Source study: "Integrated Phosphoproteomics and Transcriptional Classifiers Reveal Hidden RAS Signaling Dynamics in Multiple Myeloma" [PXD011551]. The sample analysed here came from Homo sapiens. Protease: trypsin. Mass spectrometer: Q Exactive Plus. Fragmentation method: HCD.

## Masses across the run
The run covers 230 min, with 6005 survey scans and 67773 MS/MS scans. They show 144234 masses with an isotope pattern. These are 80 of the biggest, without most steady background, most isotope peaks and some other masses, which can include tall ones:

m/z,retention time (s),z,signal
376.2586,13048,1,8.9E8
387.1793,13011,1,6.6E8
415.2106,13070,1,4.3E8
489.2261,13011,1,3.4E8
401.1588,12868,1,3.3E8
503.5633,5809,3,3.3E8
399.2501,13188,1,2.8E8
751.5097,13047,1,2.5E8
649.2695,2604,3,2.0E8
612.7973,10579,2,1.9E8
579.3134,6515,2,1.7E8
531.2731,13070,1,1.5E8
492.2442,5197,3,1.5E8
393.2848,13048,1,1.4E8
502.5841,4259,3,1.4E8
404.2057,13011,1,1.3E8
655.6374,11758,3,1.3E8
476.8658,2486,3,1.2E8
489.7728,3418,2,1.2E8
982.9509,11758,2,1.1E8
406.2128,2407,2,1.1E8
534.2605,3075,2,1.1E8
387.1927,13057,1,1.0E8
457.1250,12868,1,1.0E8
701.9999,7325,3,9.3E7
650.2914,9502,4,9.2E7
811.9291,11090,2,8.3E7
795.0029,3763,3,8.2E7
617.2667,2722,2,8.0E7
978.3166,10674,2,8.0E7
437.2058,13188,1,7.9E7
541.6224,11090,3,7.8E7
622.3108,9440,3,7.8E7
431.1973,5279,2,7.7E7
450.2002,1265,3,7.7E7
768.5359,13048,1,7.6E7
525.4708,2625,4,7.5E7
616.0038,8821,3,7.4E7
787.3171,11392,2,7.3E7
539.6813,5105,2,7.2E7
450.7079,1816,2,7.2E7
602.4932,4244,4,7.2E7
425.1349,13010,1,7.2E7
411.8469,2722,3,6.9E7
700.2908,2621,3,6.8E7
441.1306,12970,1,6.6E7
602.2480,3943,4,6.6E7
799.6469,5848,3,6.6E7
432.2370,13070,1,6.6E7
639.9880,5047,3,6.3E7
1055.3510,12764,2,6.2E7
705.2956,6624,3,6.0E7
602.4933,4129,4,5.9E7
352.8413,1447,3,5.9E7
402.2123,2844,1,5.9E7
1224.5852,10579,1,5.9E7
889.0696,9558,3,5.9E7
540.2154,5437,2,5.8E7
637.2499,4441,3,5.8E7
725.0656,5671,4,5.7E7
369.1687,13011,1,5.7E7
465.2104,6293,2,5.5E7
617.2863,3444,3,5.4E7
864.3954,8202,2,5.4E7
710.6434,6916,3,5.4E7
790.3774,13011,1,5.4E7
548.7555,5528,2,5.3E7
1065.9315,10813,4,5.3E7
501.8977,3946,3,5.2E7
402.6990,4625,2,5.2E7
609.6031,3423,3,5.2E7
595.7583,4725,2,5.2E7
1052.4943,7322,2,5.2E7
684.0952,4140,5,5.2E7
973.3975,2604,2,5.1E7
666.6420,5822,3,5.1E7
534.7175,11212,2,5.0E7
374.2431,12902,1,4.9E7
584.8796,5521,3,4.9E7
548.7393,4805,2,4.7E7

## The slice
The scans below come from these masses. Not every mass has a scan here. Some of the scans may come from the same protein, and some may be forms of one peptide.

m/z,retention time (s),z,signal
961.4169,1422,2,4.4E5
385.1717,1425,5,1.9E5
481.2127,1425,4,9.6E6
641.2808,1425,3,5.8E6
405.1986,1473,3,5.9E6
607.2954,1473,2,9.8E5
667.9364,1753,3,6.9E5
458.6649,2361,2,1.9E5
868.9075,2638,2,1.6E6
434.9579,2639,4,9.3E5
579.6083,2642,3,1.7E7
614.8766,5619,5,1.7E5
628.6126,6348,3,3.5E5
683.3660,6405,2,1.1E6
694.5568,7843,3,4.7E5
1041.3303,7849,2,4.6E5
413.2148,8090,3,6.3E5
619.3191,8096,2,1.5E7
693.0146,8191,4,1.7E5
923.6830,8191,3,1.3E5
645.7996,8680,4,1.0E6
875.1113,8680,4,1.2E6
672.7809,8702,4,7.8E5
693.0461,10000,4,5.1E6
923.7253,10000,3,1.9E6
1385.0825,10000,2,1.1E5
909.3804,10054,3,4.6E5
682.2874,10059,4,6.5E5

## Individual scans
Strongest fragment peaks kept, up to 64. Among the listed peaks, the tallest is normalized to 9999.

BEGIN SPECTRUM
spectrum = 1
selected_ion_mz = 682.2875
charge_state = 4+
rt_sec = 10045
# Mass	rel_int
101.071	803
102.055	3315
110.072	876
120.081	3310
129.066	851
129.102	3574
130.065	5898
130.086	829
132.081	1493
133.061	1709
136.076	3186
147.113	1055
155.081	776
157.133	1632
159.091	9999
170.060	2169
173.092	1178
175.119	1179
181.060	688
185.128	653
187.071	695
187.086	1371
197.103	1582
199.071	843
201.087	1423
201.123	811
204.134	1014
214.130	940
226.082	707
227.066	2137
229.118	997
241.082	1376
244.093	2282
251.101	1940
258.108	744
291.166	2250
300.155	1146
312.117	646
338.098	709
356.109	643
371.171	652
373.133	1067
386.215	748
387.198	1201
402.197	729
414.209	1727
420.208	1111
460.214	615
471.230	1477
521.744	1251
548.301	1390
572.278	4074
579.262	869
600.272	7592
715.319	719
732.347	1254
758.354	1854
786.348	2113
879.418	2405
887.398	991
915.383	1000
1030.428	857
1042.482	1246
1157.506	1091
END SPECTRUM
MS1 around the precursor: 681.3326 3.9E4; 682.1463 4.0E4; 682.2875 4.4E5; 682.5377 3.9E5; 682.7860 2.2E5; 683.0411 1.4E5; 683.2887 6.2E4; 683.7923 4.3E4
Peptide: GRAEGEWEDQEALDYFS[Phospho]DKESGK
Confidence: high
Could also be: none
Fragment ions:
159.09  W immonium
600.27  b6
572.28  a6
129.10  y1-H2O
102.06  E immonium
120.08  F immonium
136.08  Y immonium
879.42  y8-H3PO4
244.09  int. DQ
291.17  y3
786.35  b7
758.35  a7
414.21  b4
157.13  int. AL-CO
197.10  b2-NH3
471.23  b5
201.09  int. AE
548.30  y5
732.35  y7-H3PO4
521.74  y9-H3PO4++
1042.48  y9-H3PO4
173.09  int. AE-CO
300.16  int. ALD
420.21  y4
1157.51  y10-H3PO4
373.13  int. EDQ
147.11  y1
204.13  y2
915.38  b8
229.12  int. LD
887.40  a8
214.13  b2
579.26  y10-H3PO4++
1030.43  b9
130.09  y1-NH3
201.12  int. LD-CO
101.07  Q immonium
386.22  a4
258.11  int. QE
402.20  y4-H2O
187.07  int. EG
185.13  int. AL

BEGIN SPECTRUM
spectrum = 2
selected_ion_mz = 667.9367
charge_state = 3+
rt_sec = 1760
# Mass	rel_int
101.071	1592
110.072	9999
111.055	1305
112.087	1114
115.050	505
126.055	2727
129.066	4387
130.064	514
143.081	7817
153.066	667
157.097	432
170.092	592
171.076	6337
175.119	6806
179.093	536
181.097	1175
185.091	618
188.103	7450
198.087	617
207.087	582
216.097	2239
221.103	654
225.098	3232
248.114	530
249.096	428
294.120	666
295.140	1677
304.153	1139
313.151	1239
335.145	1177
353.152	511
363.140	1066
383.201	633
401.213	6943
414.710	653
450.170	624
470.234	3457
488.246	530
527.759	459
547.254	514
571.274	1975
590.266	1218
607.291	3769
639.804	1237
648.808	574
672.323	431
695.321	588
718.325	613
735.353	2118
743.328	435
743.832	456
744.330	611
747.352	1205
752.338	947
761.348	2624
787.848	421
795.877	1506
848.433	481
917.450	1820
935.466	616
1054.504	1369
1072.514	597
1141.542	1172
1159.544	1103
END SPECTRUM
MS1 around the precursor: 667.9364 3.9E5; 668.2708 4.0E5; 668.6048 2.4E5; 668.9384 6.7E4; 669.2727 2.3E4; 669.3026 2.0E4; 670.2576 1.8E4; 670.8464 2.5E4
Peptide: NTPS[Phospho]QHSHSIQHS[Phospho]PER
Confidence: medium
Could also be: NT[Phospho]PSQHSHSIQHS[Phospho]PER (very low); NTPSQHS[Phospho]HSIQHS[Phospho]PER (very low)
Too few site-determining ions to place the modification firmly.
Fragment ions under the best match:
110.07  H immonium
188.10  a2
401.21  y3
175.12  y1
607.29  y5-H3PO4
470.23  y4-H3PO4
225.10  int. HS
216.10  b2
735.35  y6-H3PO4
295.14  b3-H2O
101.07  Q immonium
313.15  b3
304.15  y5-H3PO4++
112.09  R-NH3 immonium
1159.54  y10-H3PO4
383.20  y3-H2O
198.09  b2-H2O
935.47  y8-H3PO4
1072.51  y9-H3PO4
207.09  int. HS-H2O
648.81  y11-H3PO4++
848.43  y7-H3PO4

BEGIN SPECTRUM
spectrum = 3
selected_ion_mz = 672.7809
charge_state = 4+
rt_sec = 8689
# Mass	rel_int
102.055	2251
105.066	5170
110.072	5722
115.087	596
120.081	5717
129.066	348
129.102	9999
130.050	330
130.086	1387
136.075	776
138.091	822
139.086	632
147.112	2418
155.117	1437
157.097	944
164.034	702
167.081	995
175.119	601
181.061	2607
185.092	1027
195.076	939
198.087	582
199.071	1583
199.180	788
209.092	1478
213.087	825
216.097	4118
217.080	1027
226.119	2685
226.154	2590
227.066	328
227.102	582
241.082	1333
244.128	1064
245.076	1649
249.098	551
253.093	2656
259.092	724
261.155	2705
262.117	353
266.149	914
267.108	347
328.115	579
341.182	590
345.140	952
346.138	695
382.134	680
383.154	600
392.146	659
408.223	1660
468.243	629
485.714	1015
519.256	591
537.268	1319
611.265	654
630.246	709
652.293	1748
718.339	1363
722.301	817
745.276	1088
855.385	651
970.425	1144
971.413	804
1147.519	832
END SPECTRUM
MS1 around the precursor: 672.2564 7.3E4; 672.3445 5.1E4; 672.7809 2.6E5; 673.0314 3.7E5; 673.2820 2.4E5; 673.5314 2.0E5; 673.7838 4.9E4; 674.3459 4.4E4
Peptide: SQEEPKDTFEHDPSES[Phospho]IDEFNK
Confidence: low
Could also be: SQEEPKDTFEHDPS[Phospho]ESIDEFNK (very low)
Too few site-determining ions to place the modification firmly.
Fragment ions under the best match:
129.10  y1-H2O
110.07  H immonium
120.08  F immonium
216.10  b2
261.16  y2
147.11  y1
102.06  E immonium
652.29  y5
408.22  y3
199.07  b2-NH3
130.09  y1-NH3
718.34  int. PKDTFE
537.27  y4
244.13  y2-NH3
345.14  b3
1147.52  y10-H3PO4
722.30  b12++
382.13  int. EHD
392.15  int. DEF
519.26  y4-H2O
341.18  int. PKD
198.09  b2-H2O
328.12  b3-NH3

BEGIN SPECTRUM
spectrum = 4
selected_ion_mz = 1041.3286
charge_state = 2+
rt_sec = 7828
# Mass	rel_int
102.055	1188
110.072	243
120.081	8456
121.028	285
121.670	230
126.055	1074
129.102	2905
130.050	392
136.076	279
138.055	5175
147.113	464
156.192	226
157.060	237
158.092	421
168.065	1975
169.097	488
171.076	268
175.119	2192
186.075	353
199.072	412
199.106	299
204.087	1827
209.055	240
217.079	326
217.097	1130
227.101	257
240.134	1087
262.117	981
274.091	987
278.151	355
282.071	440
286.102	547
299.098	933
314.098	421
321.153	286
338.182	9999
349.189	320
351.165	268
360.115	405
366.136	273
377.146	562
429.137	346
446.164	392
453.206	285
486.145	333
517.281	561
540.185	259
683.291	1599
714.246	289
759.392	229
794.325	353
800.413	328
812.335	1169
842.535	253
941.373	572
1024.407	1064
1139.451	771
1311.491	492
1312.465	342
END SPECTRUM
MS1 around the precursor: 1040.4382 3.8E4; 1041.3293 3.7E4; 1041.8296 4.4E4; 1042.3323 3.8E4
Peptide: FNDS[Phospho]EGDDT[Phospho]EETEDYR
Confidence: high
Could also be: none
Fragment ions:
338.18  y2
120.08  F immonium
175.12  y1
683.29  y5
102.06  E immonium
812.34  y6
1024.41  y8-H3PO4
262.12  b2
1139.45  y9-H3PO4
941.37  y7
377.15  b3
1311.49  y11-H3PO4
158.09  y1-NH3
360.12  b3-NH3
446.16  b4-H3PO4
794.33  y6-H2O
321.15  y2-NH3
453.21  y3
136.08  Y immonium

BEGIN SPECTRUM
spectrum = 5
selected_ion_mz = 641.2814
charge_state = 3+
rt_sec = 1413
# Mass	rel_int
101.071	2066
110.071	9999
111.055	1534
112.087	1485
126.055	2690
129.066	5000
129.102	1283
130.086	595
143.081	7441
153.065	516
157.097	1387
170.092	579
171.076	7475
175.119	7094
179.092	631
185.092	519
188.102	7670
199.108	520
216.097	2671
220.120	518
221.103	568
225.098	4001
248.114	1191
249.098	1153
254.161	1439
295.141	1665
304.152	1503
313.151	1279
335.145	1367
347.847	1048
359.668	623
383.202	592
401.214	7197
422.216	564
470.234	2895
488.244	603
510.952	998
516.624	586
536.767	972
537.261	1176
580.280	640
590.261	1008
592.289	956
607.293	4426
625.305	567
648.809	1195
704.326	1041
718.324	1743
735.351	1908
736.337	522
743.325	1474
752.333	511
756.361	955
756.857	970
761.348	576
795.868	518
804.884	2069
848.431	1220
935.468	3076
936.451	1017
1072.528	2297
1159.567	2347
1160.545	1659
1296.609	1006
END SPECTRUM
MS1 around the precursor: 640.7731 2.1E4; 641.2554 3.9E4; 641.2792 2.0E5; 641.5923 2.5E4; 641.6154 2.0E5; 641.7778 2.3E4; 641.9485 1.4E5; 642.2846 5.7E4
Peptide: NTPSQHSHSIQHS[Phospho]PER
Confidence: high
Could also be: none
Fragment ions:
110.07  H immonium
188.10  a2
401.21  y3
175.12  y1
607.29  y5-H3PO4
225.10  int. HS
935.47  y8-H3PO4
470.23  y4-H3PO4
216.10  b2
1159.57  y10-H3PO4
1072.53  y9-H3PO4
804.88  y14-H3PO4++
101.07  Q immonium
735.35  y6-H3PO4
295.14  b3-H2O
304.15  y5-H3PO4++
112.09  R-NH3 immonium
157.10  int. PS-CO
313.15  b3
848.43  y7-H3PO4
648.81  y11-H3PO4++
1296.61  y11-H3PO4
536.77  y9-H3PO4++
756.86  y13-H3PO4++ isotope
756.36  y13-H3PO4++
580.28  y10-H3PO4++
383.20  y3-H2O
199.11  int. TP
185.09  int. PS
752.33  b7

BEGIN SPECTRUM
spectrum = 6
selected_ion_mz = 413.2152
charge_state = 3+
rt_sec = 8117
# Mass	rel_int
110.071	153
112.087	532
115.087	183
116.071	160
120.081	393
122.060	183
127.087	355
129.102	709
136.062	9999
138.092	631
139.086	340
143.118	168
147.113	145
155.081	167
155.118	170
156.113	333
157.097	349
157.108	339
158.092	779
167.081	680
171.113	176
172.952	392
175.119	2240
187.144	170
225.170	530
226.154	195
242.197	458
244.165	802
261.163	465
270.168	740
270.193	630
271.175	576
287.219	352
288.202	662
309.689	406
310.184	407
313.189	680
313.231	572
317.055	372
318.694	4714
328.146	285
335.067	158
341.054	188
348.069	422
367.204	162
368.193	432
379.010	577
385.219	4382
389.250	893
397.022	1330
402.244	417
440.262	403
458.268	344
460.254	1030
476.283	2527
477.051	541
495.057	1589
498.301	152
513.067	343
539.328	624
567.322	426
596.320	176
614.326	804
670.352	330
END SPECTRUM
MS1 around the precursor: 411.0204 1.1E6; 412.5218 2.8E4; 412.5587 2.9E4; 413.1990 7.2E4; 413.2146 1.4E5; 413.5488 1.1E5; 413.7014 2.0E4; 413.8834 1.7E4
Peptide: RIDIS[Phospho]PSTLR
Confidence: high
Could also be: none
Fragment ions:
385.22  b3
476.28  y4
175.12  y1
389.25  y3
158.09  y1-NH3
288.20  y2
270.19  b2
271.18  y2-NH3
112.09  R-NH3 immonium
242.20  a2
368.19  b3-NH3
567.32  b5-H3PO4
127.09  b2-NH3++
458.27  y4-H2O
157.11  y1-H2O
367.20  b3-H2O
498.30  b4

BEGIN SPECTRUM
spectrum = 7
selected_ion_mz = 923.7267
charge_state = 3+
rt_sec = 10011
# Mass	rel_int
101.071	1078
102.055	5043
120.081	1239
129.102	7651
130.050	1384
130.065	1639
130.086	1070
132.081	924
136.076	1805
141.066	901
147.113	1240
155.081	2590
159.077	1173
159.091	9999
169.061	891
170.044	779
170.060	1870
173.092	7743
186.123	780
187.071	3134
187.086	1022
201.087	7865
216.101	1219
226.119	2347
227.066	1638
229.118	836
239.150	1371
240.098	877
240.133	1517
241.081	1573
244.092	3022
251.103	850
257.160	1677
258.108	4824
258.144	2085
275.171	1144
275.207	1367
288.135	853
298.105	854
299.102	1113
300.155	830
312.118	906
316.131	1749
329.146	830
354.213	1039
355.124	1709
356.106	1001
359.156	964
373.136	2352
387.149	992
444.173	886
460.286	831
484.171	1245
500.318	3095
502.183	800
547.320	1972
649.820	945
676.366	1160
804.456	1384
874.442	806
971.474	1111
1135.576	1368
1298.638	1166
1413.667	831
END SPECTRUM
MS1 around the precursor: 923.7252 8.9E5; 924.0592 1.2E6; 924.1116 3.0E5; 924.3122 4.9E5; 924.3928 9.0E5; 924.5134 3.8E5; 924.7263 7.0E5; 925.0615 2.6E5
Peptide: AEGEWEDQEALDYFS[Phospho]DKESGKQK
Confidence: high
Could also be: none
Fragment ions:
159.09  W immonium
201.09  b2
173.09  a2
129.10  y1-H2O
102.06  E immonium
258.11  b3
187.07  int. EG
244.09  int. DQ
373.14  int. EDQ
258.14  y2-NH3
547.32  y5
136.08  Y immonium
316.13  int. EW
355.12  int. EDQ-H2O
257.16  y2-H2O
804.46  y7
1135.58  y10-H3PO4
147.11  y1
120.08  F immonium
159.08  int. EG-CO
1298.64  y11-H3PO4
676.37  y6
275.17  y2
101.07  Q immonium
130.09  y1-NH3
387.15  b4
359.16  a4
649.82  y11-H3PO4++
169.06  int. EG-H2O
444.17  int. DQEA
240.10  b3-H2O
288.14  int. EW-CO
229.12  int. LD
460.29  y4
1413.67  y12-H3PO4
300.16  int. ALD
329.15  int. QEA
186.12  int. GK

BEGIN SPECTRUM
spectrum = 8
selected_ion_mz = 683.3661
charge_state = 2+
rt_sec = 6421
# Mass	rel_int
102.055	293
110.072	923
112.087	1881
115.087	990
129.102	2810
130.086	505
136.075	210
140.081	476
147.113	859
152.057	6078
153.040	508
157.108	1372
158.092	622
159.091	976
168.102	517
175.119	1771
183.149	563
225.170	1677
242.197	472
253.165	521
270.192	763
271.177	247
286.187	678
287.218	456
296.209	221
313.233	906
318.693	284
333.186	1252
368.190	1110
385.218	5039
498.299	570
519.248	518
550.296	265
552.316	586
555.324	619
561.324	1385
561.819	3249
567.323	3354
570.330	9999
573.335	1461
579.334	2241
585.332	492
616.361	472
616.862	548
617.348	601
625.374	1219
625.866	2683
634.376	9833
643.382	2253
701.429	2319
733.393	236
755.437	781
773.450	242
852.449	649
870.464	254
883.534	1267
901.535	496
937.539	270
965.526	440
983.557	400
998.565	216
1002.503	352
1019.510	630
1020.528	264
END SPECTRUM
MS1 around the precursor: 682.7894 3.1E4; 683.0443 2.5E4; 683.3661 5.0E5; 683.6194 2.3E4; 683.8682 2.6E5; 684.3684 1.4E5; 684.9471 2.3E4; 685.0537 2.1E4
Against scan 6, this peptide measures about 128.09 Da heavier. The peaks in common include scan 6's b2, b3 and b4.
Peptide: RIDIS[Phospho]PSTLRK
Confidence: fairly high
Could also be: RIDISPS[Phospho]TLRK (very low)
Too few site-determining ions to place the modification firmly.
Fragment ions under the best match:
634.38  prec-H3PO4++
385.22  b3
567.32  b5-H3PO4
129.10  y1-H2O
701.43  y6
112.09  R-NH3 immonium
561.32  b10-H3PO4++
883.53  y8-H3PO4
368.19  b3-NH3
147.11  y1
270.19  b2
286.19  y2-NH3
852.45  b8-H3PO4
555.32  int. PSTLR
498.30  b4
253.17  b2-NH3
130.09  y1-NH3
242.20  a2
998.57  y9-H3PO4

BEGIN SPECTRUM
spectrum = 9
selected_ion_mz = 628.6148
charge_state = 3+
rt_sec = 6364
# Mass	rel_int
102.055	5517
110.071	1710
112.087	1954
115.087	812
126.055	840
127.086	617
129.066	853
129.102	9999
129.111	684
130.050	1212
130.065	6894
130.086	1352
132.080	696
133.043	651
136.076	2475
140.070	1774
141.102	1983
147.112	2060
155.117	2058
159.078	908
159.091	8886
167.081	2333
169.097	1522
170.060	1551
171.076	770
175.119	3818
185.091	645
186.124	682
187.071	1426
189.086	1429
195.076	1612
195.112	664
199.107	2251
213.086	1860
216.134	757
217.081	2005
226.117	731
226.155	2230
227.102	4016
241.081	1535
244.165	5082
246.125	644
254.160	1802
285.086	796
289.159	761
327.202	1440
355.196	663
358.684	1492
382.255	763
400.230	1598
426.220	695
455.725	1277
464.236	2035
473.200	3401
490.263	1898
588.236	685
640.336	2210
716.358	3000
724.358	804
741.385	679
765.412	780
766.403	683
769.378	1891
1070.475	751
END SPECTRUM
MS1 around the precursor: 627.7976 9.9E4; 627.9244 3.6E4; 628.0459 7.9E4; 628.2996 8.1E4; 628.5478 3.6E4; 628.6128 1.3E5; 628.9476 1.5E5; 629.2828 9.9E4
Peptide: RPKEEEWDPEYT[Phospho]PK
Confidence: high
Could also be: none
Fragment ions:
129.10  y1-H2O
159.09  W immonium
102.06  E immonium
244.17  y2
716.36  y6-H3PO4
136.08  Y immonium
226.16  y2-H2O
640.34  b5
147.11  y1
112.09  R-NH3 immonium
490.26  y4-H3PO4
769.38  b6
254.16  b2
358.68  y6-H3PO4++
327.20  y3-H3PO4
130.09  y1-NH3
382.26  b3
1070.48  b8
588.24  y4
129.11  a1
741.39  a6
355.20  int. PKE

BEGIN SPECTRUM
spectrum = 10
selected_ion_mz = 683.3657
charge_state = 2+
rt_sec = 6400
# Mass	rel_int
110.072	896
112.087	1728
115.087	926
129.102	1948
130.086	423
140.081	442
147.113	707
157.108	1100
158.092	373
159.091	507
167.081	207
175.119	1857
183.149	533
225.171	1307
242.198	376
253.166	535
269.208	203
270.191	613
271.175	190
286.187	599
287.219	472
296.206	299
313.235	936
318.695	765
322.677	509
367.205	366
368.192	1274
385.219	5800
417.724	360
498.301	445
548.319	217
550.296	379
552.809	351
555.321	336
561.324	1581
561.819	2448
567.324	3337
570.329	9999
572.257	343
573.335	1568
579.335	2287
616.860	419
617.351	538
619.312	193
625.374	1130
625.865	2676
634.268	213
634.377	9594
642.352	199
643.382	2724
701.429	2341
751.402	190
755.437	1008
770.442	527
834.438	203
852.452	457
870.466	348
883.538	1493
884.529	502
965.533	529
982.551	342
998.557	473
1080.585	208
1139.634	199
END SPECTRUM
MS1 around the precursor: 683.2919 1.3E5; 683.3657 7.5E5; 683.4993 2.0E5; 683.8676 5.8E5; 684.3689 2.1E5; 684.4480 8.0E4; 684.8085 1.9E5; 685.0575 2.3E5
Same precursor as scan 8 and at about the same time. Shared peaks include that scan's b2, b3, b4, y1 and y6.
Peptide: RIDIS[Phospho]PSTLRK
Confidence: high
Could also be: none
Fragment ions:
634.38  prec-H3PO4++
385.22  b3
567.32  b5-H3PO4
701.43  y6
129.10  y1-H2O
112.09  R-NH3 immonium
561.32  b10-H3PO4++
883.54  y8-H3PO4
368.19  b3-NH3
147.11  y1
270.19  b2
286.19  y2-NH3
253.17  b2-NH3
965.53  b9-H3PO4
998.56  y9-H3PO4
852.45  b8-H3PO4
498.30  b4
130.09  y1-NH3
242.20  a2
367.21  b3-H2O
555.32  int. PSTLR
751.40  b7-H3PO4

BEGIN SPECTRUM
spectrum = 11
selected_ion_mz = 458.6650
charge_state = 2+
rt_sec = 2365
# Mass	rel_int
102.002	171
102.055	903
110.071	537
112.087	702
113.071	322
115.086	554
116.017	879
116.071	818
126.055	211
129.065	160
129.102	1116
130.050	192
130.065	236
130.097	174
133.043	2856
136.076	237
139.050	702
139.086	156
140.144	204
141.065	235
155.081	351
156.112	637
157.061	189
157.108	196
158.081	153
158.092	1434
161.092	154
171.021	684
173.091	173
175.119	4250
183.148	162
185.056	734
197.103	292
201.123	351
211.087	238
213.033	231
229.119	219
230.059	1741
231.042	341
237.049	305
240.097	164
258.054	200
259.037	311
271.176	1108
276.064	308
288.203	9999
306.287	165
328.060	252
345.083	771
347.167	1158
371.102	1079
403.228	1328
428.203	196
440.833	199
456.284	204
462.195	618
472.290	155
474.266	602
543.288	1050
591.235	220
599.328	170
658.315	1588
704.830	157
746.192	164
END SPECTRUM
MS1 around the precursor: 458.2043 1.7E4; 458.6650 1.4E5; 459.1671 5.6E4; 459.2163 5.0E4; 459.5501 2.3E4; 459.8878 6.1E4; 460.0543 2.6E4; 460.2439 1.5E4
Peptide: C[Carbamidomethyl]DS[Phospho]ADLR
Confidence: high
Could also be: none
Fragment ions:
288.20  y2
175.12  y1
133.04  a1
658.32  y6-H3PO4
158.09  y1-NH3
403.23  y3
271.18  y2-NH3
543.29  y5-H3PO4
345.08  b3-H3PO4
112.09  R-NH3 immonium
474.27  y4
201.12  int. DL-CO
276.06  b2
229.12  int. DL
258.05  b2-H2O
157.11  y1-H2O

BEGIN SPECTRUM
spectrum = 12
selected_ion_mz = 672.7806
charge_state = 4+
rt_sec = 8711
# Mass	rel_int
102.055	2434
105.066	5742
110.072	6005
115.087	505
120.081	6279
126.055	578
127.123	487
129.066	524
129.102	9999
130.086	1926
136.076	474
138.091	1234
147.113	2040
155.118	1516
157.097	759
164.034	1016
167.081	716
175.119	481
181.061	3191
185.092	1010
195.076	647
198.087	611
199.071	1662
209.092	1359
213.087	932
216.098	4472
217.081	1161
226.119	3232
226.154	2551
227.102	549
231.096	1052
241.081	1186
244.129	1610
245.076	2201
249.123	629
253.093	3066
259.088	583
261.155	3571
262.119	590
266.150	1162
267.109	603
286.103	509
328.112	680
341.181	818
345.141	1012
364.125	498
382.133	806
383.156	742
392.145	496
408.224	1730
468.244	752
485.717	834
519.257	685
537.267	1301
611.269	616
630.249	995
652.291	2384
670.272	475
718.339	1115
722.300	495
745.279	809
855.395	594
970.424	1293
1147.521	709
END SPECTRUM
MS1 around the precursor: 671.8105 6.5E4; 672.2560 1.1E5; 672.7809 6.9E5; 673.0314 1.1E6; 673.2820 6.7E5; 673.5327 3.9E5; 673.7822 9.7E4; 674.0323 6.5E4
Peptide: SQEEPKDTFEHDPSES[Phospho]IDEFNK
Confidence: low
Could also be: SQEEPKDTFEHDPS[Phospho]ESIDEFNK (very low)
Too few site-determining ions to place the modification firmly.
Fragment ions under the best match:
129.10  y1-H2O
120.08  F immonium
110.07  H immonium
216.10  b2
261.16  y2
102.06  E immonium
652.29  y5
147.11  y1
130.09  y1-NH3
408.22  y3
199.07  b2-NH3
244.13  y2-NH3
537.27  y4
718.34  int. PKDTFE
345.14  b3
341.18  int. PKD
382.13  int. EHD
1147.52  y10-H3PO4
519.26  y4-H2O
328.11  b3-NH3
198.09  b2-H2O
364.13  int. EHD-H2O
392.15  int. DEF
722.30  b12++

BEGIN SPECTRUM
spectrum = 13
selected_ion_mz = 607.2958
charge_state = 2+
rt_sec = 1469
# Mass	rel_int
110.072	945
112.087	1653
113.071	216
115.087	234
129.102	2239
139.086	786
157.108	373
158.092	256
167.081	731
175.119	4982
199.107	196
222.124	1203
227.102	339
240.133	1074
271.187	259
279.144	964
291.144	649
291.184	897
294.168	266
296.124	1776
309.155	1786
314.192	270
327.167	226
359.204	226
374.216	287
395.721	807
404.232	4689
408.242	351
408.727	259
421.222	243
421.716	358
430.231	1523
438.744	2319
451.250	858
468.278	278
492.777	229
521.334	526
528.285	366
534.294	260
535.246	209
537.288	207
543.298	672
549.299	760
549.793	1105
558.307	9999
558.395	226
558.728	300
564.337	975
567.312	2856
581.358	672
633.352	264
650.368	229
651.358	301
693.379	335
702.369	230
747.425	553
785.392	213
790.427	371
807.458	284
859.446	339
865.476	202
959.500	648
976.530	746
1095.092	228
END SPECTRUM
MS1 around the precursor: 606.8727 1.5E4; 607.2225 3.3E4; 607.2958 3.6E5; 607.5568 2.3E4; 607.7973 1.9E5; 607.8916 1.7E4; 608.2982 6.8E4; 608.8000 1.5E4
Peptide: [Gln->pyro-Glu]-QKS[Phospho]PEIHRR
Confidence: high
Could also be: none
Fragment ions:
558.31  prec-H3PO4++
175.12  y1
404.23  y6++
438.74  y7-H3PO4++
309.16  b3-H3PO4
112.09  R-NH3 immonium
222.12  b2-H2O
240.13  b2
564.34  y4-NH3
110.07  H immonium
291.18  y4++
451.25  y3-NH3
395.72  y6-NH3++
581.36  y4
157.11  y1-H2O
790.43  y6-NH3
227.10  int. PE
693.38  y5-NH3
807.46  y6
468.28  y3
314.19  y2-NH3
294.17  int. HR
158.09  y1-NH3
785.39  b7-H3PO4
535.25  b5-H3PO4
199.11  int. PE-CO

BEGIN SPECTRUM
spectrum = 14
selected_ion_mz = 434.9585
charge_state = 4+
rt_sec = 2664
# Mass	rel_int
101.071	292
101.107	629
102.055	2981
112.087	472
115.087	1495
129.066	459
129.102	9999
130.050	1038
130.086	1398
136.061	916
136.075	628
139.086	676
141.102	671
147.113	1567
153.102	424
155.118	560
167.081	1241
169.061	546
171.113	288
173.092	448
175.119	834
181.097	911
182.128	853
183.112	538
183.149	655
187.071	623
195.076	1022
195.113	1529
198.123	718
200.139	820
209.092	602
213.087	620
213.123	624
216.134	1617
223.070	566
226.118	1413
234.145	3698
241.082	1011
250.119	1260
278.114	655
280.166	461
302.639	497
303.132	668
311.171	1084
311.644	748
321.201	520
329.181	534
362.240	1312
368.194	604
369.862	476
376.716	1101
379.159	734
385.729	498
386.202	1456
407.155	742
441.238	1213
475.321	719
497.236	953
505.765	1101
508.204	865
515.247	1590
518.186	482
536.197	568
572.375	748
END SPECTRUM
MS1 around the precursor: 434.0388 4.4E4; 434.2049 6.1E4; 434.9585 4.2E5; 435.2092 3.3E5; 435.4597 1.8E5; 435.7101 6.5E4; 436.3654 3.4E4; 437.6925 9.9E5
Peptide: KAEGEPQEES[Phospho]PLKSK
Confidence: high
Could also be: none
Fragment ions:
129.10  y1-H2O
234.15  y2
102.06  E immonium
216.13  y2-H2O
515.25  b5
147.11  y1
386.20  b4
130.09  y1-NH3
362.24  y3
311.17  b3-H2O
497.24  b5-H2O
182.13  b2-H2O
200.14  b2
572.38  y5
475.32  y4
101.11  a1
368.19  b4-H2O
183.11  b2-NH3
329.18  b3
321.20  y6-H3PO4++
101.07  Q immonium

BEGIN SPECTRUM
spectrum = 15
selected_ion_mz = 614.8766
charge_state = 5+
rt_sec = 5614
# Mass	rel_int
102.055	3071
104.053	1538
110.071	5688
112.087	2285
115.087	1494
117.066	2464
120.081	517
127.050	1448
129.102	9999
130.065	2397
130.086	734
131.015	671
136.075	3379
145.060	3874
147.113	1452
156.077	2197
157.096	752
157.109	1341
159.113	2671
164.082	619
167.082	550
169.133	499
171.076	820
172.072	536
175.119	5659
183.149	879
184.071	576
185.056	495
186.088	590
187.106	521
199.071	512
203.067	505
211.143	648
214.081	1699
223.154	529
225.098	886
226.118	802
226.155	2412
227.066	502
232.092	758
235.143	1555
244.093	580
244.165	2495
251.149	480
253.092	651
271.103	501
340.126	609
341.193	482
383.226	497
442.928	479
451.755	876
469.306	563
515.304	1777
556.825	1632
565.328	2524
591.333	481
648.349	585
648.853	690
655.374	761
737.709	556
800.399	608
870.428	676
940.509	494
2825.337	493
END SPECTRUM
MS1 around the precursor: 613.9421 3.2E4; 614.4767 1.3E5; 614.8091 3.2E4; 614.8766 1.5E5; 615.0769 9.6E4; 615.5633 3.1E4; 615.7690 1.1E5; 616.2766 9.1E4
Peptide: SGSGSVGNGSSRYS[Phospho]PSQNS[Phospho]PIHHIPSRR isolated at M+2
Confidence: very low
Could also be: SGSGSVGNGSS[Phospho]RYSPSQNS[Phospho]PIHHIPSRR isolated at M+2 (very low); SGSGSVGNGSSRYSPS[Phospho]QNS[Phospho]PIHHIPSRR isolated at M+2 (very low); SGSGSVGNGS[Phospho]SRYSPSQNS[Phospho]PIHHIPSRR isolated at M+2 (very low)
Too few site-determining ions to place the modification firmly.
Fragment ions under the best match:
110.07  H immonium
175.12  y1
145.06  b2
136.08  Y immonium
117.07  a2
112.09  R-NH3 immonium
515.30  y4
214.08  b3-H2O
556.83  y9++
127.05  b2-H2O
157.11  y1-H2O
451.76  y7++
232.09  b3
271.10  b4-H2O
383.23  y6++
341.19  int. PSR
591.33  y10-H3PO4++

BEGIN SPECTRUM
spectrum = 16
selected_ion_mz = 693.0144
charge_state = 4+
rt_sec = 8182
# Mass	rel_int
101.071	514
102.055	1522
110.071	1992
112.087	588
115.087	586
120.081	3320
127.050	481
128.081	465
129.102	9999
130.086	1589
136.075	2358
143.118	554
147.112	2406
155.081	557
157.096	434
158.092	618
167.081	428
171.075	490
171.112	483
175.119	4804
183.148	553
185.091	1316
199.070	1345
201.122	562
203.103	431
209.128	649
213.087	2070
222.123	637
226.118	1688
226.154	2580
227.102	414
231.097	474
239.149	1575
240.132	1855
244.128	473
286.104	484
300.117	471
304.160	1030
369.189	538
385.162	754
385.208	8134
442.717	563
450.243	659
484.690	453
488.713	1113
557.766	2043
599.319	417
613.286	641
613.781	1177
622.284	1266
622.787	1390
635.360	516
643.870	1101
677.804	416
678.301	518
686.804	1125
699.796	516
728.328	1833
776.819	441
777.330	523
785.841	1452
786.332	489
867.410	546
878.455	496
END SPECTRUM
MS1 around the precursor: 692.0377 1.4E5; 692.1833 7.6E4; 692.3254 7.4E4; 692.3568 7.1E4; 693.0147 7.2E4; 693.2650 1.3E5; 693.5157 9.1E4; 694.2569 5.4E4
Peptide: QKFNDS[Phospho]EGDDT[Phospho]EETEDYRQFR
Confidence: fairly high
Could also be: none
Fragment ions:
385.21  y5++
175.12  y1
120.08  b2-H2O++
136.08  Y immonium
213.09  int. ET-H2O
557.77  y8++
240.13  b2-NH3
728.33  y11-H3PO4++
239.15  b2-H2O
102.06  E immonium
785.84  y12-H3PO4++
622.79  y9++ isotope
622.28  y9++
613.78  y9-NH3++
686.80  y10++
450.24  y3
613.29  y9-H2O++
158.09  y1-NH3
112.09  R-NH3 immonium
442.72  y6++
867.41  y6-NH3
777.33  y11++
678.30  y10-NH3++
101.07  a1
231.10  int. ET
203.10  int. ET-CO
677.80  y10-H2O++

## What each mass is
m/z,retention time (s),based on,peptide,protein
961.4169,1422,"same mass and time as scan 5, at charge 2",NTPSQHSHSIQHS[Phospho]PER,BCLAF1
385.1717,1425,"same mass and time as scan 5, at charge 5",NTPSQHSHSIQHS[Phospho]PER,BCLAF1
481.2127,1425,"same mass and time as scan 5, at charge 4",NTPSQHSHSIQHS[Phospho]PER,BCLAF1
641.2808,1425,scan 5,NTPSQHSHSIQHS[Phospho]PER,BCLAF1
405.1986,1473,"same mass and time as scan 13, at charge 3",[Gln->pyro-Glu]-QKS[Phospho]PEIHRR,BCLAF1
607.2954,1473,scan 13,[Gln->pyro-Glu]-QKS[Phospho]PEIHRR,BCLAF1
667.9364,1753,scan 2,NTPS[Phospho]QHSHSIQHS[Phospho]PER (site uncertain),BCLAF1
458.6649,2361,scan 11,C[Carbamidomethyl]DS[Phospho]ADLR,BCLAF1
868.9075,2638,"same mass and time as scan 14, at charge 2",KAEGEPQEES[Phospho]PLKSK,BCLAF1
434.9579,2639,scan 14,KAEGEPQEES[Phospho]PLKSK,BCLAF1
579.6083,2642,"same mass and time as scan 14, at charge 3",KAEGEPQEES[Phospho]PLKSK,BCLAF1
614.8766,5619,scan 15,SGSGSVGNGSSRYS[Phospho]PSQNS[Phospho]PIHHIPSRR isolated at M+2 (only a guess),"BCLAF1, if the peptide is right"
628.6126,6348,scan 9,RPKEEEWDPEYT[Phospho]PK,BCLAF1
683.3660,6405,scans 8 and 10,RIDIS[Phospho]PSTLRK,BCLAF1
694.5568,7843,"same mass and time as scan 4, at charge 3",FNDS[Phospho]EGDDT[Phospho]EETEDYR,BCLAF1
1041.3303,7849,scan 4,FNDS[Phospho]EGDDT[Phospho]EETEDYR,BCLAF1
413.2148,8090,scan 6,RIDIS[Phospho]PSTLR,BCLAF1
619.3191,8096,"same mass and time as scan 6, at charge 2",RIDIS[Phospho]PSTLR,BCLAF1
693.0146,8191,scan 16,QKFNDS[Phospho]EGDDT[Phospho]EETEDYRQFR,BCLAF1
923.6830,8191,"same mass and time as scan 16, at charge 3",QKFNDS[Phospho]EGDDT[Phospho]EETEDYRQFR,BCLAF1
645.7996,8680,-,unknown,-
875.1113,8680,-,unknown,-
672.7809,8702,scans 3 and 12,SQEEPKDTFEHDPSES[Phospho]IDEFNK (site uncertain),BCLAF1
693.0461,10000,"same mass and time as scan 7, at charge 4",AEGEWEDQEALDYFS[Phospho]DKESGKQK,BCLAF1
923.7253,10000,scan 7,AEGEWEDQEALDYFS[Phospho]DKESGKQK,BCLAF1
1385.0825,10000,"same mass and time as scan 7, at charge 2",AEGEWEDQEALDYFS[Phospho]DKESGKQK,BCLAF1
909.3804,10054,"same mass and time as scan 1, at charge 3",GRAEGEWEDQEALDYFS[Phospho]DKESGK,BCLAF1
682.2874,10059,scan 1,GRAEGEWEDQEALDYFS[Phospho]DKESGK,BCLAF1

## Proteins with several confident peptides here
- Scans 1, 2, 3, 4, 5, 6, 7, 8, 9, 10, 11, 12, 13, 14 and 16: 12 peptides of Bcl-2-associated transcription factor 1 (BCLAF1, Q9NYF8). These scans cover residues 168-204, 256-271, 369-412, 646-664, 688-694 and 829-842 of its 920 residues. Scan 15 may belong here too.